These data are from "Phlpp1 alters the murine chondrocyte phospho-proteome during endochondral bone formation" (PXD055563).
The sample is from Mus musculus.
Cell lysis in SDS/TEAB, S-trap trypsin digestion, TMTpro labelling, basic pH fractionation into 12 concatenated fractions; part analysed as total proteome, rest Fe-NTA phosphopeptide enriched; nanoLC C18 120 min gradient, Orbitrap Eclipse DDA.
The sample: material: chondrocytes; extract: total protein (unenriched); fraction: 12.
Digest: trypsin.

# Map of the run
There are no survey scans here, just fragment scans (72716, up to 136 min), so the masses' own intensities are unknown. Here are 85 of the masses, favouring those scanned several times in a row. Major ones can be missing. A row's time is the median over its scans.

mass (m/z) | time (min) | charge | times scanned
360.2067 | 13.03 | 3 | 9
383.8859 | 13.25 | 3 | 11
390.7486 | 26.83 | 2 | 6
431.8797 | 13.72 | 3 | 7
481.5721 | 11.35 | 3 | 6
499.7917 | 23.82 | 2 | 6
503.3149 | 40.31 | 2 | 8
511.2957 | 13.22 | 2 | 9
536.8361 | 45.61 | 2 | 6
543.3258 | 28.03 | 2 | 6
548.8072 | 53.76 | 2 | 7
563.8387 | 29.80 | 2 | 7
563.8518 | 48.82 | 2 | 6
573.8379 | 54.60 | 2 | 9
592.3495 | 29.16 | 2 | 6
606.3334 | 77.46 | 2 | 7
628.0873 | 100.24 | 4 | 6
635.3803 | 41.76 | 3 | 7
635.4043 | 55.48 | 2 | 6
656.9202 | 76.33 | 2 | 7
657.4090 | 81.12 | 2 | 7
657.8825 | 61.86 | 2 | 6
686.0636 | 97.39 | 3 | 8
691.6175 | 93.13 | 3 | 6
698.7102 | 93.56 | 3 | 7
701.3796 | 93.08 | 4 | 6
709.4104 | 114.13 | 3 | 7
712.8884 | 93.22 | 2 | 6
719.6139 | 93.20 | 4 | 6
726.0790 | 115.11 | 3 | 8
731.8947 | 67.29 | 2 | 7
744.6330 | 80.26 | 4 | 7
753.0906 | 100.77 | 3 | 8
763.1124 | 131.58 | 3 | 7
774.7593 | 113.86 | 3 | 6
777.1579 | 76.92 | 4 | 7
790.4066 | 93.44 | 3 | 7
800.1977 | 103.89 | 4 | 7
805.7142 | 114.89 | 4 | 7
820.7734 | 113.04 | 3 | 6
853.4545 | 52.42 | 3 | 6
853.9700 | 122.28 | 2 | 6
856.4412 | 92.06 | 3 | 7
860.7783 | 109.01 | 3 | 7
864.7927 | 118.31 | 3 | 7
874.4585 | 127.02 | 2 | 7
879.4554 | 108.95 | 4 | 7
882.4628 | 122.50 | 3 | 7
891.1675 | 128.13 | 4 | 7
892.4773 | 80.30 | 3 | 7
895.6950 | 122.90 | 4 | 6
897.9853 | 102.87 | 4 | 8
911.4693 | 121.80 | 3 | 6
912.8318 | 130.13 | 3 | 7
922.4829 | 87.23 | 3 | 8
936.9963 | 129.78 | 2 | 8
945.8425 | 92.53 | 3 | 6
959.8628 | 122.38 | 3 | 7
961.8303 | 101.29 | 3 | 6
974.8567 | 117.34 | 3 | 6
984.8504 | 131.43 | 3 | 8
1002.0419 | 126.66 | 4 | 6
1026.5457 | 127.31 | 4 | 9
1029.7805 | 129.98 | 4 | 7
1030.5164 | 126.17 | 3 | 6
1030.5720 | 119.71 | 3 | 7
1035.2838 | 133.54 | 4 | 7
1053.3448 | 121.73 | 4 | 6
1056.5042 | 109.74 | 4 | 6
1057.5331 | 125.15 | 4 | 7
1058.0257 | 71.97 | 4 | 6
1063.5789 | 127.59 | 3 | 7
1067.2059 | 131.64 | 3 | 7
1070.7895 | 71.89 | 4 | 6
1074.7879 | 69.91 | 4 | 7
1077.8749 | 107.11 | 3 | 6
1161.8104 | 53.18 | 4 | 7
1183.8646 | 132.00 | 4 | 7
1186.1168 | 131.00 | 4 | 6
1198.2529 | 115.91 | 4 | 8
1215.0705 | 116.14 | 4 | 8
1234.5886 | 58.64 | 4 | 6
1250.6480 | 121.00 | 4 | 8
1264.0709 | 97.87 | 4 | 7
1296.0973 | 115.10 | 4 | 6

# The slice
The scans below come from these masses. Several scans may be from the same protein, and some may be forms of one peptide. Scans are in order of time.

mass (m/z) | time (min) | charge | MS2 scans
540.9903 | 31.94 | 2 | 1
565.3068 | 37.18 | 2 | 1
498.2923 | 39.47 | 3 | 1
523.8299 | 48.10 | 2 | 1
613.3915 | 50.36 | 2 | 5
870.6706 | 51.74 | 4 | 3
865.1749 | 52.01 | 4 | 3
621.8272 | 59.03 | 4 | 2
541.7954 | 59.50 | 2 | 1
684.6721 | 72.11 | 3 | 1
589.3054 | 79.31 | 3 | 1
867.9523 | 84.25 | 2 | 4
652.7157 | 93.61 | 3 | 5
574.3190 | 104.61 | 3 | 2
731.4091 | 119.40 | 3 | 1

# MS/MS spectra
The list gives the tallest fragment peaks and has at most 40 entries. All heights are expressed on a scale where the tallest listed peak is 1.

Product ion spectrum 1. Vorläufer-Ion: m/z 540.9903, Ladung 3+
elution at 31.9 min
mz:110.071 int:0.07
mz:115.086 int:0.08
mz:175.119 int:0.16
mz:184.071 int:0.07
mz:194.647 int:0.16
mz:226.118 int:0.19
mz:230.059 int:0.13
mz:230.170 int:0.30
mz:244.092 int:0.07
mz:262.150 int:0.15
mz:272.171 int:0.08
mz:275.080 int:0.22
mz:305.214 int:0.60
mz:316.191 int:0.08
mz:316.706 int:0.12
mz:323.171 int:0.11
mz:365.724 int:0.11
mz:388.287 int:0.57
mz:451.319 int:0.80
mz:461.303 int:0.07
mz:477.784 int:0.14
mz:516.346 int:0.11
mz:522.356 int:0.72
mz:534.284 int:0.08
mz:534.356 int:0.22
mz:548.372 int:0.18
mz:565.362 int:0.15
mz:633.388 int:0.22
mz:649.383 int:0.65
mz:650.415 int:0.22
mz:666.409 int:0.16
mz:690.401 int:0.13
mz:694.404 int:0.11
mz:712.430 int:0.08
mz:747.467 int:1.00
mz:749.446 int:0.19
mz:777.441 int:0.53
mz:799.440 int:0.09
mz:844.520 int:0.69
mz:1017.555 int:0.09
Matched peaks:
m/z 451.319: y1 +K[+304.2071]
m/z 522.356: y2 +A
m/z 650.415: y3 +Q
m/z 747.467: y4 +P
m/z 844.520: y5 +P
m/z 534.356: b2 +K[+304.2071]T
m/z 649.383: b3 +D
m/z 777.441: b4 +Q
m/z 633.388: y3-NH3
m/z 365.724: y4-NH3++
m/z 516.346: b2-H2O
m/z 316.191: b3-H2O++
m/z 749.446: a4
m/z 226.118: QP internal
m/z 244.092: DQ internal
m/z 323.171: QPP internal
m/z 305.214: tag ion
Possible identities:
1. K[+304.2071]TDQPPQAK[+304.2071]	70%
2. [+304.2071]-KTDQPPQAK[+304.2071]	25%
Protein: Heat shock 70 kDa protein 4 (Hspa4, Q61316)

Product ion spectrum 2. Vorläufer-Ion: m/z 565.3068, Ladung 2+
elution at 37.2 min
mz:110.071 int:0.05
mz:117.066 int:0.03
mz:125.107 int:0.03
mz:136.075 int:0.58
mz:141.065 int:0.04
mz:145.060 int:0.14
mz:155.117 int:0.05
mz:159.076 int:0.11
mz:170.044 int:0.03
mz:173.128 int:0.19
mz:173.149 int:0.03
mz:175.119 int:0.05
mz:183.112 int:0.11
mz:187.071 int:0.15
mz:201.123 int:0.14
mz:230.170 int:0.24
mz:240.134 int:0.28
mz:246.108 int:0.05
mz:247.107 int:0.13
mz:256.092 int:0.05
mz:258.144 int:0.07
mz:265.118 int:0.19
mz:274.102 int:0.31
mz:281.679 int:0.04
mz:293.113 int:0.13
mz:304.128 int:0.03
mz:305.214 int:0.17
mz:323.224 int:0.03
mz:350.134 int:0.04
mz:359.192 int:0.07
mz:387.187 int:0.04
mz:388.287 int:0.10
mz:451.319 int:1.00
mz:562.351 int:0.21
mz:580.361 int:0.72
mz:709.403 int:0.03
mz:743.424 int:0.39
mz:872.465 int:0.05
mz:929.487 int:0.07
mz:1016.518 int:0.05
Matched peaks:
m/z 451.319: y1 +K[+304.2071]
m/z 580.361: y2 +E
m/z 743.424: y3 +Y
m/z 872.465: y4 +E
m/z 929.487: y5 +G
m/z 1016.518: y6 +S
m/z 201.123: b2 +LS
m/z 258.144: b3 +G
m/z 387.187: b4 +E
m/z 562.351: y2-H2O
m/z 183.112: b2-H2O
m/z 240.134: b3-H2O
m/z 173.128: a2
m/z 359.192: a4
m/z 117.066: SG-CO internal
m/z 145.060: SG internal
m/z 159.076: GE-CO internal
m/z 187.071: GE internal
m/z 256.092: SGE-H2O internal
m/z 265.118: EY-CO internal
m/z 274.102: SGE internal
m/z 293.113: EY internal
m/z 350.134: GEY internal
m/z 136.075: Y immonium
m/z 305.214: tag ion
Possible identities:
1. LSGEYEK[+304.2071]	99%
Protein: Heat shock 70 kDa protein 4 (Hspa4, Q61316)

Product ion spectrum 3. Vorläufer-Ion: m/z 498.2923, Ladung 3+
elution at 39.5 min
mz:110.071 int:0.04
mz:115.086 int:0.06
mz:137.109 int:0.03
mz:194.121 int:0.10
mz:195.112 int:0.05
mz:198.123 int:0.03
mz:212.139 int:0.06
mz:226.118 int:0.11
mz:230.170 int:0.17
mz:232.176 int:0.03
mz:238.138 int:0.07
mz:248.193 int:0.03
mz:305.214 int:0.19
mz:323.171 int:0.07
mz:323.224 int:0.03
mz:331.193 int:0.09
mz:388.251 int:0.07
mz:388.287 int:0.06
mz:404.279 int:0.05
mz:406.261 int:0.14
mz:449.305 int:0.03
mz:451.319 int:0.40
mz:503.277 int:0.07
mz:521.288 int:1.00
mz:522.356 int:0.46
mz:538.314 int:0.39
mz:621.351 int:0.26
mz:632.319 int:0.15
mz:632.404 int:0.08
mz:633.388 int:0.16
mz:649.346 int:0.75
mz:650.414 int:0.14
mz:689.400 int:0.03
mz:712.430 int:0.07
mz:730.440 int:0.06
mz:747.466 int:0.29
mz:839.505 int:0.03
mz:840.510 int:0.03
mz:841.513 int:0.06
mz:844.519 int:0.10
Matched peaks:
m/z 451.319: y1 +K[+304.2071]
m/z 522.356: y2 +A
m/z 650.414: y3 +Q
m/z 747.466: y4 +P
m/z 844.519: y5 +P
m/z 406.261: b1 +[+304.2071]-T
m/z 521.288: b2 +D
m/z 649.346: b3 +Q
m/z 632.404: y3-H2O
m/z 633.388: y3-NH3
m/z 730.440: y4-NH3
m/z 503.277: b2-H2O
m/z 632.319: b3-NH3
m/z 621.351: a3
m/z 195.112: PP internal
m/z 198.123: QP-CO internal
m/z 226.118: QP internal
m/z 323.171: QPP internal
m/z 305.214: tag ion
Possible identities:
1. [+304.2071]-TDQPPQAK[+304.2071]	99%
Protein: Heat shock 70 kDa protein 4 (Hspa4, Q61316)

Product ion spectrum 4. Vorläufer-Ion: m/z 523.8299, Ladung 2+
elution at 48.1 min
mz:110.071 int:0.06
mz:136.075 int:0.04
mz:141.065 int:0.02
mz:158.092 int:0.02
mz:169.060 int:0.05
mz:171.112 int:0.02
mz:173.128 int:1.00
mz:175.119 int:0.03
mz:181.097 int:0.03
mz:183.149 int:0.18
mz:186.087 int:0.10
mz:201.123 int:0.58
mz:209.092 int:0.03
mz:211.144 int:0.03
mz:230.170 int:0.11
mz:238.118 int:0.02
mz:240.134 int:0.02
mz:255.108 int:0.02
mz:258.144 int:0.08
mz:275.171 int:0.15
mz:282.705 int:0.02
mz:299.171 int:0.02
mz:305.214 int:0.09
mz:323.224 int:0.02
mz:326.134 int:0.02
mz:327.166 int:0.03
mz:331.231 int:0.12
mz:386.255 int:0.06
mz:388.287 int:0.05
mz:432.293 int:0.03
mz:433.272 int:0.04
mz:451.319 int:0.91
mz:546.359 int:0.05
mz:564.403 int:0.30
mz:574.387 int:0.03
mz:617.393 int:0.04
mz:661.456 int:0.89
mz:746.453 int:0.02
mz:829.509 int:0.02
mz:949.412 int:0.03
Matched peaks:
m/z 451.319: y1 +K[+304.2071]
m/z 564.403: y2 +I
m/z 661.456: y3 +P
m/z 201.123: b2 +SL
m/z 258.144: b3 +G
m/z 829.509: y5-NH3
m/z 240.134: b3-H2O
m/z 173.128: a2
m/z 158.092: GQ-CO internal
m/z 171.112: LG internal
m/z 183.149: PI-CO internal
m/z 186.087: GQ internal
m/z 211.144: PI internal
m/z 299.171: LGQ internal
m/z 305.214: tag ion
Possible identities:
1. SLGQPIK[+304.2071]	95%
Protein: Heat shock 70 kDa protein 4 (Hspa4, Q61316)

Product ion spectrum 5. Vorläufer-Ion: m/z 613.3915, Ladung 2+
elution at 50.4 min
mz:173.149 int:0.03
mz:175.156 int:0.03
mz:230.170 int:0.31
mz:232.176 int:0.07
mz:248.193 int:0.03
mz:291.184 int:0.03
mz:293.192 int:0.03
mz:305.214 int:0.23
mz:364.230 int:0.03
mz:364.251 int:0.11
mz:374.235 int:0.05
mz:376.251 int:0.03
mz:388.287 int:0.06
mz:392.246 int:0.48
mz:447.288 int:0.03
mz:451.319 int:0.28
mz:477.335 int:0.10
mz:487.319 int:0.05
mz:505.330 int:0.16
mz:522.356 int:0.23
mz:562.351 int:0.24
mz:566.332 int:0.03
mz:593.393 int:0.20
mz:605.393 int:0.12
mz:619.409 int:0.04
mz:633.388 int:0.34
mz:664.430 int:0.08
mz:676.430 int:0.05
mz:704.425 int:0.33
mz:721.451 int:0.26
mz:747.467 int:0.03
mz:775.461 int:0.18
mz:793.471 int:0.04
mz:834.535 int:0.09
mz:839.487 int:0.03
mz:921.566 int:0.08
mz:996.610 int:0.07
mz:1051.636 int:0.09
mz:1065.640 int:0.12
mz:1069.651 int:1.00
Matched peaks:
m/z 451.319: y1 +K[+304.2071]
m/z 522.356: y2 +A
m/z 593.393: y3 +A
m/z 664.430: y4 +A
m/z 721.451: y5 +G
m/z 834.535: y6 +I
m/z 392.246: b1 +[+304.2071]-S
m/z 505.330: b2 +I
m/z 562.351: b3 +G
m/z 633.388: b4 +A
m/z 704.425: b5 +A
m/z 775.461: b6 +A
m/z 487.319: b2-H2O
m/z 364.251: a1
m/z 477.335: a2
m/z 605.393: a4
m/z 676.430: a5
m/z 747.467: a6
m/z 305.214: tag ion
Possible identities:
1. [+304.2071]-SIGAAAK[+304.2071]	99%
Protein: Heat shock 70 kDa protein 4 (Hspa4, Q61316)

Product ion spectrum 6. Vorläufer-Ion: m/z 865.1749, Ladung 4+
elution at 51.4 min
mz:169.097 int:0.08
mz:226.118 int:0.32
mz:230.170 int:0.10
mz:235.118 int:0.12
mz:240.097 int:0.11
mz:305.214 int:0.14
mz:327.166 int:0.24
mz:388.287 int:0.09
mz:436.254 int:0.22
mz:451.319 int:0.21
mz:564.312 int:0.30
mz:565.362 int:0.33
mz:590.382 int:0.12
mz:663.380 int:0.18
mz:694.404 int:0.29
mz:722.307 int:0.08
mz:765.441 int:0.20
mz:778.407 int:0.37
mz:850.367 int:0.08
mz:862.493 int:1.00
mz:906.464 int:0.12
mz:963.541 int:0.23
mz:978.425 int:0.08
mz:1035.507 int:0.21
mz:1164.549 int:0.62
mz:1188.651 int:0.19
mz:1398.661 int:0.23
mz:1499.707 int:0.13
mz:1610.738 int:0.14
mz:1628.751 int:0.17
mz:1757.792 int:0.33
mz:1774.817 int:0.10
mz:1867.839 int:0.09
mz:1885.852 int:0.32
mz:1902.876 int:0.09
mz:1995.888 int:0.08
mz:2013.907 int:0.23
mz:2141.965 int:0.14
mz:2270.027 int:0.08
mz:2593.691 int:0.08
Matched peaks:
m/z 451.319: y1 +K[+304.2071]
m/z 565.362: y2 +N
m/z 694.404: y3 +E
m/z 765.441: y4 +A
m/z 862.493: y5 +P
m/z 963.541: y6 +T
m/z 1188.651: y8 +PQ
m/z 436.254: b1 +[+304.2071]-M
m/z 564.312: b2 +Q
m/z 663.380: b3 +V
m/z 778.407: b4 +D
m/z 906.464: b5 +Q
m/z 1035.507: b6 +E
m/z 1164.549: b7 +E
m/z 1398.661: b9 +PH
m/z 1499.707: b10 +T
m/z 1628.751: b11 +E
m/z 1757.792: b12 +E
m/z 1885.852: b13 +Q
m/z 2013.907: b14 +Q
m/z 2141.965: b15 +Q
m/z 2270.027: b16 +Q
m/z 1610.738: b11-H2O
m/z 1867.839: b13-H2O
m/z 1995.888: b14-H2O
m/z 169.097: PA internal
m/z 226.118: QP internal
m/z 235.118: PH internal
m/z 327.166: PQT internal
m/z 722.307: PHTEEQ internal
m/z 305.214: tag ion
Possible identities:
1. [+304.2071]-MQVDQEEPHTEEQQQQPQTPAENK[+304.2071]	99%
Protein: Heat shock 70 kDa protein 4 (Hspa4, Q61316)

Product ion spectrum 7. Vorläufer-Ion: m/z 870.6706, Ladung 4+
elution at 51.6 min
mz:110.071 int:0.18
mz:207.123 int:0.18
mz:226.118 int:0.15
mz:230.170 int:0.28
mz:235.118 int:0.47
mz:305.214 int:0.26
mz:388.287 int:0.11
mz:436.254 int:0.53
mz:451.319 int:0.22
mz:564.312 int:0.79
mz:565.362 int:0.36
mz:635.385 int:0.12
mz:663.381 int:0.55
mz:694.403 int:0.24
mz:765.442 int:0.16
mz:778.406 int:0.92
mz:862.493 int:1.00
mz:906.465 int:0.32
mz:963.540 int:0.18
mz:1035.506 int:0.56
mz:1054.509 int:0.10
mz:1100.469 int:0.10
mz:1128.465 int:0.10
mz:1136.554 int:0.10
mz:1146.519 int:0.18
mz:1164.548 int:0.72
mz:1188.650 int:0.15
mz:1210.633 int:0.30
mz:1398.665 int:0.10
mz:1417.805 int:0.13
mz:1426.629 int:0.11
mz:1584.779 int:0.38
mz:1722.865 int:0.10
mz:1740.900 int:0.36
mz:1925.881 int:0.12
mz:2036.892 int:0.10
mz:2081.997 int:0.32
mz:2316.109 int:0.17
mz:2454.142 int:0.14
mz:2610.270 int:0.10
Compared with scan 6, this peptide measures about 21.98 Da heavier. The peaks in common include that scan's b9, y1, y2, y3, y4, y5, y6 and y8.
Matched peaks:
m/z 451.319: y1 +K[+304.2071]
m/z 565.362: y2 +N
m/z 694.403: y3 +E
m/z 765.442: y4 +A
m/z 862.493: y5 +P
m/z 963.540: y6 +T
m/z 1188.650: y8 +PQ
m/z 2081.997: y15
m/z 2316.109: y17 +PH
m/z 436.254: b1 +[+304.2071]-M
m/z 564.312: b2 +Q
m/z 663.381: b3 +V
m/z 778.406: b4 +D
m/z 906.465: b5 +Q
m/z 1035.506: b6 +E
m/z 1164.548: b7 +E
m/z 1398.665: b9 +PH
m/z 635.385: a3
m/z 1136.554: a7
m/z 207.123: PH-CO internal
m/z 226.118: QP internal
m/z 235.118: PH internal
m/z 110.071: H immonium
m/z 305.214: tag ion
Possible identities:
1. [+304.2071]-MQVDQEEPHTEEQQQQPQTPAENK[+304.2071] with a sodium ion in place of a proton (+21.982 Da); the site is not settled	90%
Protein: Heat shock 70 kDa protein 4 (Hspa4, Q61316)

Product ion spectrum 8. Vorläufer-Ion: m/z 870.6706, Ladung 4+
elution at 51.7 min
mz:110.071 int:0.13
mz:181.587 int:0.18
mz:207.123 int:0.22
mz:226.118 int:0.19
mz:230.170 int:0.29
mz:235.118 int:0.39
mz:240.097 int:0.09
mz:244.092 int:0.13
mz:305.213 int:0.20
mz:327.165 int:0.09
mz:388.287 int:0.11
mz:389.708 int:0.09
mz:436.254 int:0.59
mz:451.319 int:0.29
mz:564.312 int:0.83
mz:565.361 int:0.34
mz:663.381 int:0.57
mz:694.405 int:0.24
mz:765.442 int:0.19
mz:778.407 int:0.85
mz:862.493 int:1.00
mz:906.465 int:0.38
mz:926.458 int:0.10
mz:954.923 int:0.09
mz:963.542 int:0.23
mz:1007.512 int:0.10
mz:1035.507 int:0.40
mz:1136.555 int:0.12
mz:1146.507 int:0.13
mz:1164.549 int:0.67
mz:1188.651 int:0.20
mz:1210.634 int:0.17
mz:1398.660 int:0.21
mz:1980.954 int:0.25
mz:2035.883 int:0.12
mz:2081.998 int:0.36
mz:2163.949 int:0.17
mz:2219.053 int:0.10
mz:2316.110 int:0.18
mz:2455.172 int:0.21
The same precursor as scan 7 and at about the same time. A modification may sit on another residue here, which would move the fragments between the two sites. The peaks in common include that scan's y2, y3, y4, y5, y6, y8, y15 and y17.
Matched peaks:
m/z 451.319: y1 +K[+304.2071]
m/z 565.361: y2 +N
m/z 694.405: y3 +E
m/z 765.442: y4 +A
m/z 862.493: y5 +P
m/z 963.542: y6 +T
m/z 1188.651: y8 +PQ
m/z 926.458: y13++
m/z 1980.954: y14 +E
m/z 2081.998: y15 +T
m/z 2219.053: y16 +H
m/z 2316.110: y17 +P
m/z 436.254: b1 +[+304.2071]-M
m/z 564.312: b2 +Q
m/z 663.381: b3 +V
m/z 778.407: b4 +D
m/z 906.465: b5 +Q
m/z 1035.507: b6 +E
m/z 1164.549: b7 +E
m/z 1398.660: b9 +PH
m/z 2035.883: b14
m/z 2163.949: b15 +Q
m/z 1146.507: b16++ +Q
m/z 1007.512: a6
m/z 1136.555: a7
m/z 207.123: PH-CO internal
m/z 226.118: QP internal
m/z 235.118: PH internal
m/z 244.092: DQ internal
m/z 327.165: PQT internal
m/z 110.071: H immonium
m/z 305.213: tag ion
Possible identities:
1. [+304.2071]-MQVDQEEPHTEEQQQQPQTPAENK[+304.2071] plus a sodium ion in place of a proton (+21.982 Da), site not determined	90%
Protein: Heat shock 70 kDa protein 4 (Hspa4, Q61316)

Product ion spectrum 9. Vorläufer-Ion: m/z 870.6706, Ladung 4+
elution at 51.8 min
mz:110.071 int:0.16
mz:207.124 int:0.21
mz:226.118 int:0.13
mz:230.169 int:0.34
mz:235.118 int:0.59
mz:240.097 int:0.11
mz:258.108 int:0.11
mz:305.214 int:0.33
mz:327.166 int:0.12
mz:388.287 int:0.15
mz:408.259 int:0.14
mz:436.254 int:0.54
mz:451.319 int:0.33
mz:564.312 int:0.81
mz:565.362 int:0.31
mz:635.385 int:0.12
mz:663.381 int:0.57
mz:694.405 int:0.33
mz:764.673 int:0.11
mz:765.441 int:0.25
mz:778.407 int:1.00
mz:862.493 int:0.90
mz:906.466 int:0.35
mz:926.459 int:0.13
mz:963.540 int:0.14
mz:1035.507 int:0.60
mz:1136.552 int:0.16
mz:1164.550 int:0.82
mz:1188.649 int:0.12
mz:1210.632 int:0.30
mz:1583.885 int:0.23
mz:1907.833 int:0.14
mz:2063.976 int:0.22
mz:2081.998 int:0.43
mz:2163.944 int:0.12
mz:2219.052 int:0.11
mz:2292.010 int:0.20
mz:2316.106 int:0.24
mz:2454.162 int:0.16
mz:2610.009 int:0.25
The same precursor as scan 7 and at about the same time. A modification may sit on another residue here, which would move the fragments between the two sites. The peaks in common include that scan's y2, y3, y4, y5, y6, y8, y15 and y17.
Matched peaks:
m/z 451.319: y1 +K[+304.2071]
m/z 565.362: y2 +N
m/z 694.405: y3 +E
m/z 765.441: y4 +A
m/z 862.493: y5 +P
m/z 963.540: y6 +T
m/z 1188.649: y8 +PQ
m/z 926.459: y13++
m/z 2081.998: y15 +TE
m/z 2219.052: y16 +H
m/z 2316.106: y17 +P
m/z 436.254: b1 +[+304.2071]-M
m/z 564.312: b2 +Q
m/z 663.381: b3 +V
m/z 778.407: b4 +D
m/z 906.466: b5 +Q
m/z 1035.507: b6 +E
m/z 1164.550: b7 +E
m/z 1907.833: b13
m/z 2163.944: b15 +QQ
m/z 2292.010: b16 +Q
m/z 2063.976: y15-H2O
m/z 408.259: a1
m/z 635.385: a3
m/z 1136.552: a7
m/z 207.124: PH-CO internal
m/z 226.118: QP internal
m/z 235.118: PH internal
m/z 240.097: QE-H2O internal
m/z 258.108: QE internal
m/z 327.166: PQT internal
m/z 110.071: H immonium
m/z 305.214: tag ion
Possible identities:
1. [+304.2071]-MQVDQEEPHTEEQQQQPQTPAENK[+304.2071], carrying a sodium ion in place of a proton (+21.982 Da) at an undetermined site	90%
Protein: Heat shock 70 kDa protein 4 (Hspa4, Q61316)

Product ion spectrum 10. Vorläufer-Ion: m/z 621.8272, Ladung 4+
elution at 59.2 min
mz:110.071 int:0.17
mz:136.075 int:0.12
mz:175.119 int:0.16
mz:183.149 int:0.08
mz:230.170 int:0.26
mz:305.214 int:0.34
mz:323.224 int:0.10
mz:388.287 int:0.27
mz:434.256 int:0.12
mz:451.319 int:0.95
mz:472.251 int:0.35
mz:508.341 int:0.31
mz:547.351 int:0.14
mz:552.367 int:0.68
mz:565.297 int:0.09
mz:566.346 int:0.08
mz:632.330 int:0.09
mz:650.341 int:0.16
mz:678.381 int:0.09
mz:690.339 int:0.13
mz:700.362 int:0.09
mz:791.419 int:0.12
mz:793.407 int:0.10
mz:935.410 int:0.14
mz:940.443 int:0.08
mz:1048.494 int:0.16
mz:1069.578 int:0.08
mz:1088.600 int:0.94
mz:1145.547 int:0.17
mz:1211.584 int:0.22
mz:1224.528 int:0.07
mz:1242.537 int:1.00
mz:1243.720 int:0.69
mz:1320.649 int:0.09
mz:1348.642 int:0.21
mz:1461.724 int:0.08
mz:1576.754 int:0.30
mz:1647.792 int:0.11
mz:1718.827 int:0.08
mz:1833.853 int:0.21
Matched peaks:
m/z 451.319: y1 +K[+304.2071]
m/z 552.367: y2 +T
m/z 565.297: y12+++
m/z 547.351: b2 +NK[+304.2071]
m/z 791.419: b4 +ED
m/z 1211.584: b7 +QYE
m/z 1348.642: b8 +H
m/z 1461.724: b9 +L
m/z 1576.754: b10 +D
m/z 1647.792: b11 +A
m/z 1718.827: b12 +A
m/z 1833.853: b13 +D
m/z 1320.649: a8
m/z 110.071: H immonium
m/z 136.075: Y immonium
m/z 305.214: tag ion
Possible identities:
1. NK[+304.2071]EDQYEHLDAADVTK[+304.2071]	99%
Protein: Heat shock 70 kDa protein 4 (Hspa4, Q61316)

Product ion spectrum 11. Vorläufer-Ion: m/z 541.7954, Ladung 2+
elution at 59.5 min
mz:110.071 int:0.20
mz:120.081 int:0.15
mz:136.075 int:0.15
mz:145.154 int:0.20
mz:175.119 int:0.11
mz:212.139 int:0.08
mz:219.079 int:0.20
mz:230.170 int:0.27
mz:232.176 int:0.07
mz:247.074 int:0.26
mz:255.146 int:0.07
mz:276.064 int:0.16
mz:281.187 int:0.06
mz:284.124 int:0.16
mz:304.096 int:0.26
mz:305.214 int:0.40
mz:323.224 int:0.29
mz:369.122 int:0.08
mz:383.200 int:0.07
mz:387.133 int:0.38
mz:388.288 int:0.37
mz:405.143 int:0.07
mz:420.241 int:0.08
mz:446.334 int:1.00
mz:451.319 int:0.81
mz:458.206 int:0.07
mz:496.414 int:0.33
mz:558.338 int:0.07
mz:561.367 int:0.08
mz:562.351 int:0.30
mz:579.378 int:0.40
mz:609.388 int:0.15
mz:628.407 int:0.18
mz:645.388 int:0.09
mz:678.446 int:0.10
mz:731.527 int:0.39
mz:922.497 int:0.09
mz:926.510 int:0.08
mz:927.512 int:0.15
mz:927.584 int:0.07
Matched peaks:
m/z 451.319: y1 +K[+304.2071]
m/z 579.378: y2 +Q
m/z 678.446: y3 +V
m/z 247.074: b2 +[+42.0106]-M[+15.9949]G
m/z 304.096: b3 +G
m/z 405.143: b4 +T
m/z 561.367: y2-H2O
m/z 562.351: y2-NH3
m/z 387.133: b4-H2O
m/z 219.079: a2
m/z 305.214: tag ion
Possible identities:
1. [+42.0106]-M[+15.9949]GGTVQK[+304.2071]	70%

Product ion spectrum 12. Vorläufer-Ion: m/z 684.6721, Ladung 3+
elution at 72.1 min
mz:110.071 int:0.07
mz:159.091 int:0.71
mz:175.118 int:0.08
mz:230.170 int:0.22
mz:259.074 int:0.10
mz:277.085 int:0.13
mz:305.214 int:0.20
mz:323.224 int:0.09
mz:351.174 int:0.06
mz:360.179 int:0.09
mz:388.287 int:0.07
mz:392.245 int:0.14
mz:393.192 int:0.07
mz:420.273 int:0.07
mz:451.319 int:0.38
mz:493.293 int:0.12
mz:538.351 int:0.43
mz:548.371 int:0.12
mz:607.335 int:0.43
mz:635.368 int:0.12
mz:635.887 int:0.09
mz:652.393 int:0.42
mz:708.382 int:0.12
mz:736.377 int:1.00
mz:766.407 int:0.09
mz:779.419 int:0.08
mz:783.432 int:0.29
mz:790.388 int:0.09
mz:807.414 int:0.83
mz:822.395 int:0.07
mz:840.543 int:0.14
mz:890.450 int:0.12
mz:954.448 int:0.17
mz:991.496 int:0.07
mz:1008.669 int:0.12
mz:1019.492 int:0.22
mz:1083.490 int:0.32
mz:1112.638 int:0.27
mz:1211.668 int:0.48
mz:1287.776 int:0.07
Matched peaks:
m/z 451.319: y1 +K[+304.2071]
m/z 538.351: y2 +S
m/z 652.393: y3 +N
m/z 783.432: y4 +M
m/z 392.245: b1 +[+304.2071]-S
m/z 493.293: b2 +T
m/z 607.335: b3 +N
m/z 736.377: b4 +E
m/z 807.414: b5 +A
m/z 954.448: b6 +M[+15.9949]
m/z 1083.490: b7 +E
m/z 635.368: y3-NH3
m/z 766.407: y4-NH3
m/z 790.388: b5-NH3
m/z 890.450: b6-CH4SO
m/z 1019.492: b7-CH4SO
m/z 708.382: a4
m/z 779.419: a5
m/z 259.074: M[+15.9949]E-H2O internal
m/z 277.085: M[+15.9949]E internal
m/z 159.091: W immonium
m/z 305.214: tag ion
Possible identities:
1. [+304.2071]-STNEAM[+15.9949]EWMNSK[+304.2071]	99%
Protein: Heat shock 70 kDa protein 4 (Hspa4, Q61316)

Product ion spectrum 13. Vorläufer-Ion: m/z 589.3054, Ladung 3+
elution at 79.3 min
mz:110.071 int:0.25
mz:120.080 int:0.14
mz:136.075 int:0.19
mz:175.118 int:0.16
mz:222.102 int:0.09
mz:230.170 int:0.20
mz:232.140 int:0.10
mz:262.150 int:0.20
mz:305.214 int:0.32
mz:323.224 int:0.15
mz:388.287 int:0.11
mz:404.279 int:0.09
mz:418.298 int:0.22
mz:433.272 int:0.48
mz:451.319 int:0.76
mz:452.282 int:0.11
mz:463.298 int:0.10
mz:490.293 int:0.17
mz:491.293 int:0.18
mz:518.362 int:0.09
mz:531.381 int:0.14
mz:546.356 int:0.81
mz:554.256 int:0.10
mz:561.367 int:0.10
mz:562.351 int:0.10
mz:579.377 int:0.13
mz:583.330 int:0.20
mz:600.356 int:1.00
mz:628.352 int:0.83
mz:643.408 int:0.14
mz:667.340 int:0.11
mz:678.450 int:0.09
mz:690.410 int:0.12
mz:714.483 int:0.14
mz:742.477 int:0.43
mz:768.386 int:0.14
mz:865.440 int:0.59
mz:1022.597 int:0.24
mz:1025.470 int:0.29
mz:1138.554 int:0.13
Matched peaks:
m/z 175.118: y1 +R
m/z 262.150: y2 +S
m/z 554.256: y4 +YE
m/z 667.340: y5 +L
m/z 768.386: y6 +T
m/z 865.440: y7 +P
m/z 1025.470: y8 +C[+57.0215]
m/z 1138.554: y9 +L
m/z 491.293: b1 +[+304.2071]-W
m/z 628.352: b2 +H
m/z 463.298: a1
m/z 600.356: a2
m/z 110.071: H immonium
m/z 136.075: Y immonium
m/z 305.214: tag ion
Possible identities:
1. [+304.2071]-WHLC[+57.0215]PTLYESR	99%
Protein: UPF0696 protein C11orf68 homolog (Bles03, Q8VD62)

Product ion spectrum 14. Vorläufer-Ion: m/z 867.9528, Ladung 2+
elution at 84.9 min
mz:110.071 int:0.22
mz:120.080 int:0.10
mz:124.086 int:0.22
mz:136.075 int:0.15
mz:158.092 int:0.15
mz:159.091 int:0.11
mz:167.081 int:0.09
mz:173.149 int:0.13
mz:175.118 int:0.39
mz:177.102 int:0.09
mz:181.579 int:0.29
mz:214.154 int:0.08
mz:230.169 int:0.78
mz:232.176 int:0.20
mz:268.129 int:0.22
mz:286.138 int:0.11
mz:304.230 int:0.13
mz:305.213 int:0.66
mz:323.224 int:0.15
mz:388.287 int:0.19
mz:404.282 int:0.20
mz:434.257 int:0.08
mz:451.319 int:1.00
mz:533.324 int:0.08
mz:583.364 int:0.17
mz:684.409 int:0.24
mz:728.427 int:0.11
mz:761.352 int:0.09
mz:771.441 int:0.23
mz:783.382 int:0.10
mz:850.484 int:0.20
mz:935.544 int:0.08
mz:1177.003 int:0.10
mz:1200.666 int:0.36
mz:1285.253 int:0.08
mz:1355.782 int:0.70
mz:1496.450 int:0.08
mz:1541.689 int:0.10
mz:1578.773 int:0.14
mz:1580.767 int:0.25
Matched peaks: no assignments
Possible identities: unknown

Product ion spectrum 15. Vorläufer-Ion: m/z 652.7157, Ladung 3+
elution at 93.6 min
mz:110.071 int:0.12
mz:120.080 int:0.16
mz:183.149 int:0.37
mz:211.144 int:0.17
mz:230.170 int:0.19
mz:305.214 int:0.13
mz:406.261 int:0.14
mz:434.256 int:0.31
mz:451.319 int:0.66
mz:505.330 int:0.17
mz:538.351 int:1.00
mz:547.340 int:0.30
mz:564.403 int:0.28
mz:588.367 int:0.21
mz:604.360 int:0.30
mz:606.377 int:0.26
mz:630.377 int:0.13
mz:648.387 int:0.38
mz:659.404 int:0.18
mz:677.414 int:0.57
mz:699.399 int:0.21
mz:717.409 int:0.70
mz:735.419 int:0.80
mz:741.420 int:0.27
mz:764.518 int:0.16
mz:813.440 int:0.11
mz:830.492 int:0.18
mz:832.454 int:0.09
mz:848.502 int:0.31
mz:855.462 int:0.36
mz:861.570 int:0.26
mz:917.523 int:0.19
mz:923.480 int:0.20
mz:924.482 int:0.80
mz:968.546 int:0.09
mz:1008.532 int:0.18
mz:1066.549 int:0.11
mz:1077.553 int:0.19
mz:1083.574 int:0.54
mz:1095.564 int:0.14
Matched peaks:
m/z 451.319: y1 +K[+304.2071]
m/z 538.351: y2 +S
m/z 764.518: y4 +II
m/z 861.570: y5 +P
m/z 434.256: b1 +[+304.2071]-E
m/z 547.340: b2 +L
m/z 648.387: b3 +T
m/z 735.419: b4 +S
m/z 848.502: b5 +I
m/z 1008.532: b6 +C[+57.0215]
m/z 1095.564: b7 +S
m/z 630.377: b3-H2O
m/z 717.409: b4-H2O
m/z 830.492: b5-H2O
m/z 1077.553: b7-H2O
m/z 406.261: a1
m/z 183.149: PI-CO internal
m/z 211.144: PI internal
m/z 305.214: tag ion
Possible identities:
1. [+304.2071]-ELTSIC[+57.0215]SPIISK[+304.2071]	99%
Protein: Heat shock 70 kDa protein 4 (Hspa4, Q61316)

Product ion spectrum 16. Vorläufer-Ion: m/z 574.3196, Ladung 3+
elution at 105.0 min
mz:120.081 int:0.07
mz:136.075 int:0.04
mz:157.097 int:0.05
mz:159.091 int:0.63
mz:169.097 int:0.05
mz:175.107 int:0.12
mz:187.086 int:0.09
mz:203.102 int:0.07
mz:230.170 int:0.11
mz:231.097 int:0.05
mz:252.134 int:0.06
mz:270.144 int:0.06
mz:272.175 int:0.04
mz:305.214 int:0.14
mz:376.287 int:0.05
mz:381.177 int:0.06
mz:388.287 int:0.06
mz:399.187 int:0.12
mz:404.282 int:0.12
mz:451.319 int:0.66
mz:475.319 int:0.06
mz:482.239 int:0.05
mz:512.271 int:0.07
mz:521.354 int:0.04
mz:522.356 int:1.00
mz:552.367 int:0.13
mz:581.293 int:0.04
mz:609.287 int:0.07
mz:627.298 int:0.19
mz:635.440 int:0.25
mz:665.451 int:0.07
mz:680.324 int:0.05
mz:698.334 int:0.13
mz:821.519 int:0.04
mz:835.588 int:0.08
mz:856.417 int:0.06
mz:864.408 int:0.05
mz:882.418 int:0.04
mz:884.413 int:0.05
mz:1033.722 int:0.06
Matched peaks:
m/z 451.319: y1 +K[+304.2071]
m/z 522.356: y2 +A
m/z 635.440: y3 +L
m/z 821.519: y4 +W
m/z 203.102: b2 +TT
m/z 882.418: b9-H2O
m/z 175.107: a2
m/z 169.097: PA internal
m/z 231.097: TE internal
m/z 252.134: TPA-H2O internal
m/z 270.144: TPA internal
m/z 399.187: PATE internal
m/z 512.271: PATEL internal
m/z 627.298: PATELD internal
m/z 159.091: W immonium
m/z 305.214: tag ion
Possible identities:
1. TTPATELDAWLAK[+304.2071]	90%
Protein: UPF0696 protein C11orf68 homolog (Bles03, Q8VD62)

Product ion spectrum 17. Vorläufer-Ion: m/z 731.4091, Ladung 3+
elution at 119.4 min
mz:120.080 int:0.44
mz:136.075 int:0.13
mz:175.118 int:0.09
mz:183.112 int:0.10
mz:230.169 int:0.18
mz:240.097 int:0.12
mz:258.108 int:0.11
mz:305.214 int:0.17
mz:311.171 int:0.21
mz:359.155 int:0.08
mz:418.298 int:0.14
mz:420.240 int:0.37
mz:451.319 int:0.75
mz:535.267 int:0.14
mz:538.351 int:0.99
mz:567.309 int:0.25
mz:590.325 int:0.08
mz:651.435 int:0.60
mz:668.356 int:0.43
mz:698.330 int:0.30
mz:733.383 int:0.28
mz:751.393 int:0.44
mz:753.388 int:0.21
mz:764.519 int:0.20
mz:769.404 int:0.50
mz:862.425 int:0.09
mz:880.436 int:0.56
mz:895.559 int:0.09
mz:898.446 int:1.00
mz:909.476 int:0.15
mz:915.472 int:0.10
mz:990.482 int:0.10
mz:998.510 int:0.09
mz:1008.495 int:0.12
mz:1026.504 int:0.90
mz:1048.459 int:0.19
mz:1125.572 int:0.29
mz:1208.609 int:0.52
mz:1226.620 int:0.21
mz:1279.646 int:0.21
Matched peaks:
m/z 451.319: y1 +K[+304.2071]
m/z 538.351: y2 +S
m/z 651.435: y3 +L
m/z 764.519: y4 +L
m/z 895.559: y5 +M
m/z 420.240: b1 +[+304.2071]-N[+0.9840]
m/z 567.309: b2 +F
m/z 668.356: b3 +T
m/z 769.404: b4 +T
m/z 898.446: b5 +E
m/z 1026.504: b6 +Q
m/z 1125.572: b7 +V
m/z 1226.620: b8 +T
m/z 751.393: b4-H2O
m/z 880.436: b5-H2O
m/z 1008.495: b6-H2O
m/z 1208.609: b8-H2O
m/z 1279.646: b9-H2O
m/z 998.510: a6
m/z 240.097: EQ-H2O internal
m/z 258.108: EQ internal
m/z 359.155: TEQ internal
m/z 120.080: F immonium
m/z 305.214: tag ion
Possible identities:
1. [+304.2071]-N[+0.9840]FTTEQVTAMLLSK[+304.2071]	99%
Protein: Heat shock 70 kDa protein 4 (Hspa4, Q61316)

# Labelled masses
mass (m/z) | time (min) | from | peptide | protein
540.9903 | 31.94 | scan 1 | K[+304.2071]TDQPPQAK[+304.2071] (site uncertain) | Hspa4
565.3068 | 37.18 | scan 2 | LSGEYEK[+304.2071] | Hspa4
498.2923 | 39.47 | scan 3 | [+304.2071]-TDQPPQAK[+304.2071] | Hspa4
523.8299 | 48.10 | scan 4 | SLGQPIK[+304.2071] | Hspa4
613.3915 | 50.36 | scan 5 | [+304.2071]-SIGAAAK[+304.2071] | Hspa4
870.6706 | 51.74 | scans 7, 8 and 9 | [+304.2071]-MQVDQEEPHTEEQQQQPQTPAENK[+304.2071] + a sodium ion in place of a proton (+21.982 Da) (site open) | Hspa4
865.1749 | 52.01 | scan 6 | [+304.2071]-MQVDQEEPHTEEQQQQPQTPAENK[+304.2071] | Hspa4
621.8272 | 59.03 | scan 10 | NK[+304.2071]EDQYEHLDAADVTK[+304.2071] | Hspa4
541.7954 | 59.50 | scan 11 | [+42.0106]-M[+15.9949]GGTVQK[+304.2071] (uncertain) | -
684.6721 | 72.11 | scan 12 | [+304.2071]-STNEAM[+15.9949]EWMNSK[+304.2071] | Hspa4
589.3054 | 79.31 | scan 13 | [+304.2071]-WHLC[+57.0215]PTLYESR | Bles03
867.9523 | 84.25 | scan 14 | unknown | -
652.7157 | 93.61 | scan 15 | [+304.2071]-ELTSIC[+57.0215]SPIISK[+304.2071] | Hspa4
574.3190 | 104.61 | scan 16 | TTPATELDAWLAK[+304.2071] | Bles03
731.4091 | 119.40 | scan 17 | [+304.2071]-N[+0.9840]FTTEQVTAMLLSK[+304.2071] | Hspa4

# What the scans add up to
- Scans 1, 2, 3, 4, 5, 6, 7, 8, 9, 10, 12, 15 and 17: 10 peptides of Heat shock 70 kDa protein 4 (Hspa4, Q61316). These scans cover residues 47-53, 111-124, 522-545, 562-570, 633-639, 681-687, 719-734, 738-749 and 775-786 of its 841 residues.
- Scans 13 and 16: 2 peptides of UPF0696 protein C11orf68 homolog (Bles03, Q8VD62). These scans cover residues 91-103 and 266-276 of its 298 residues.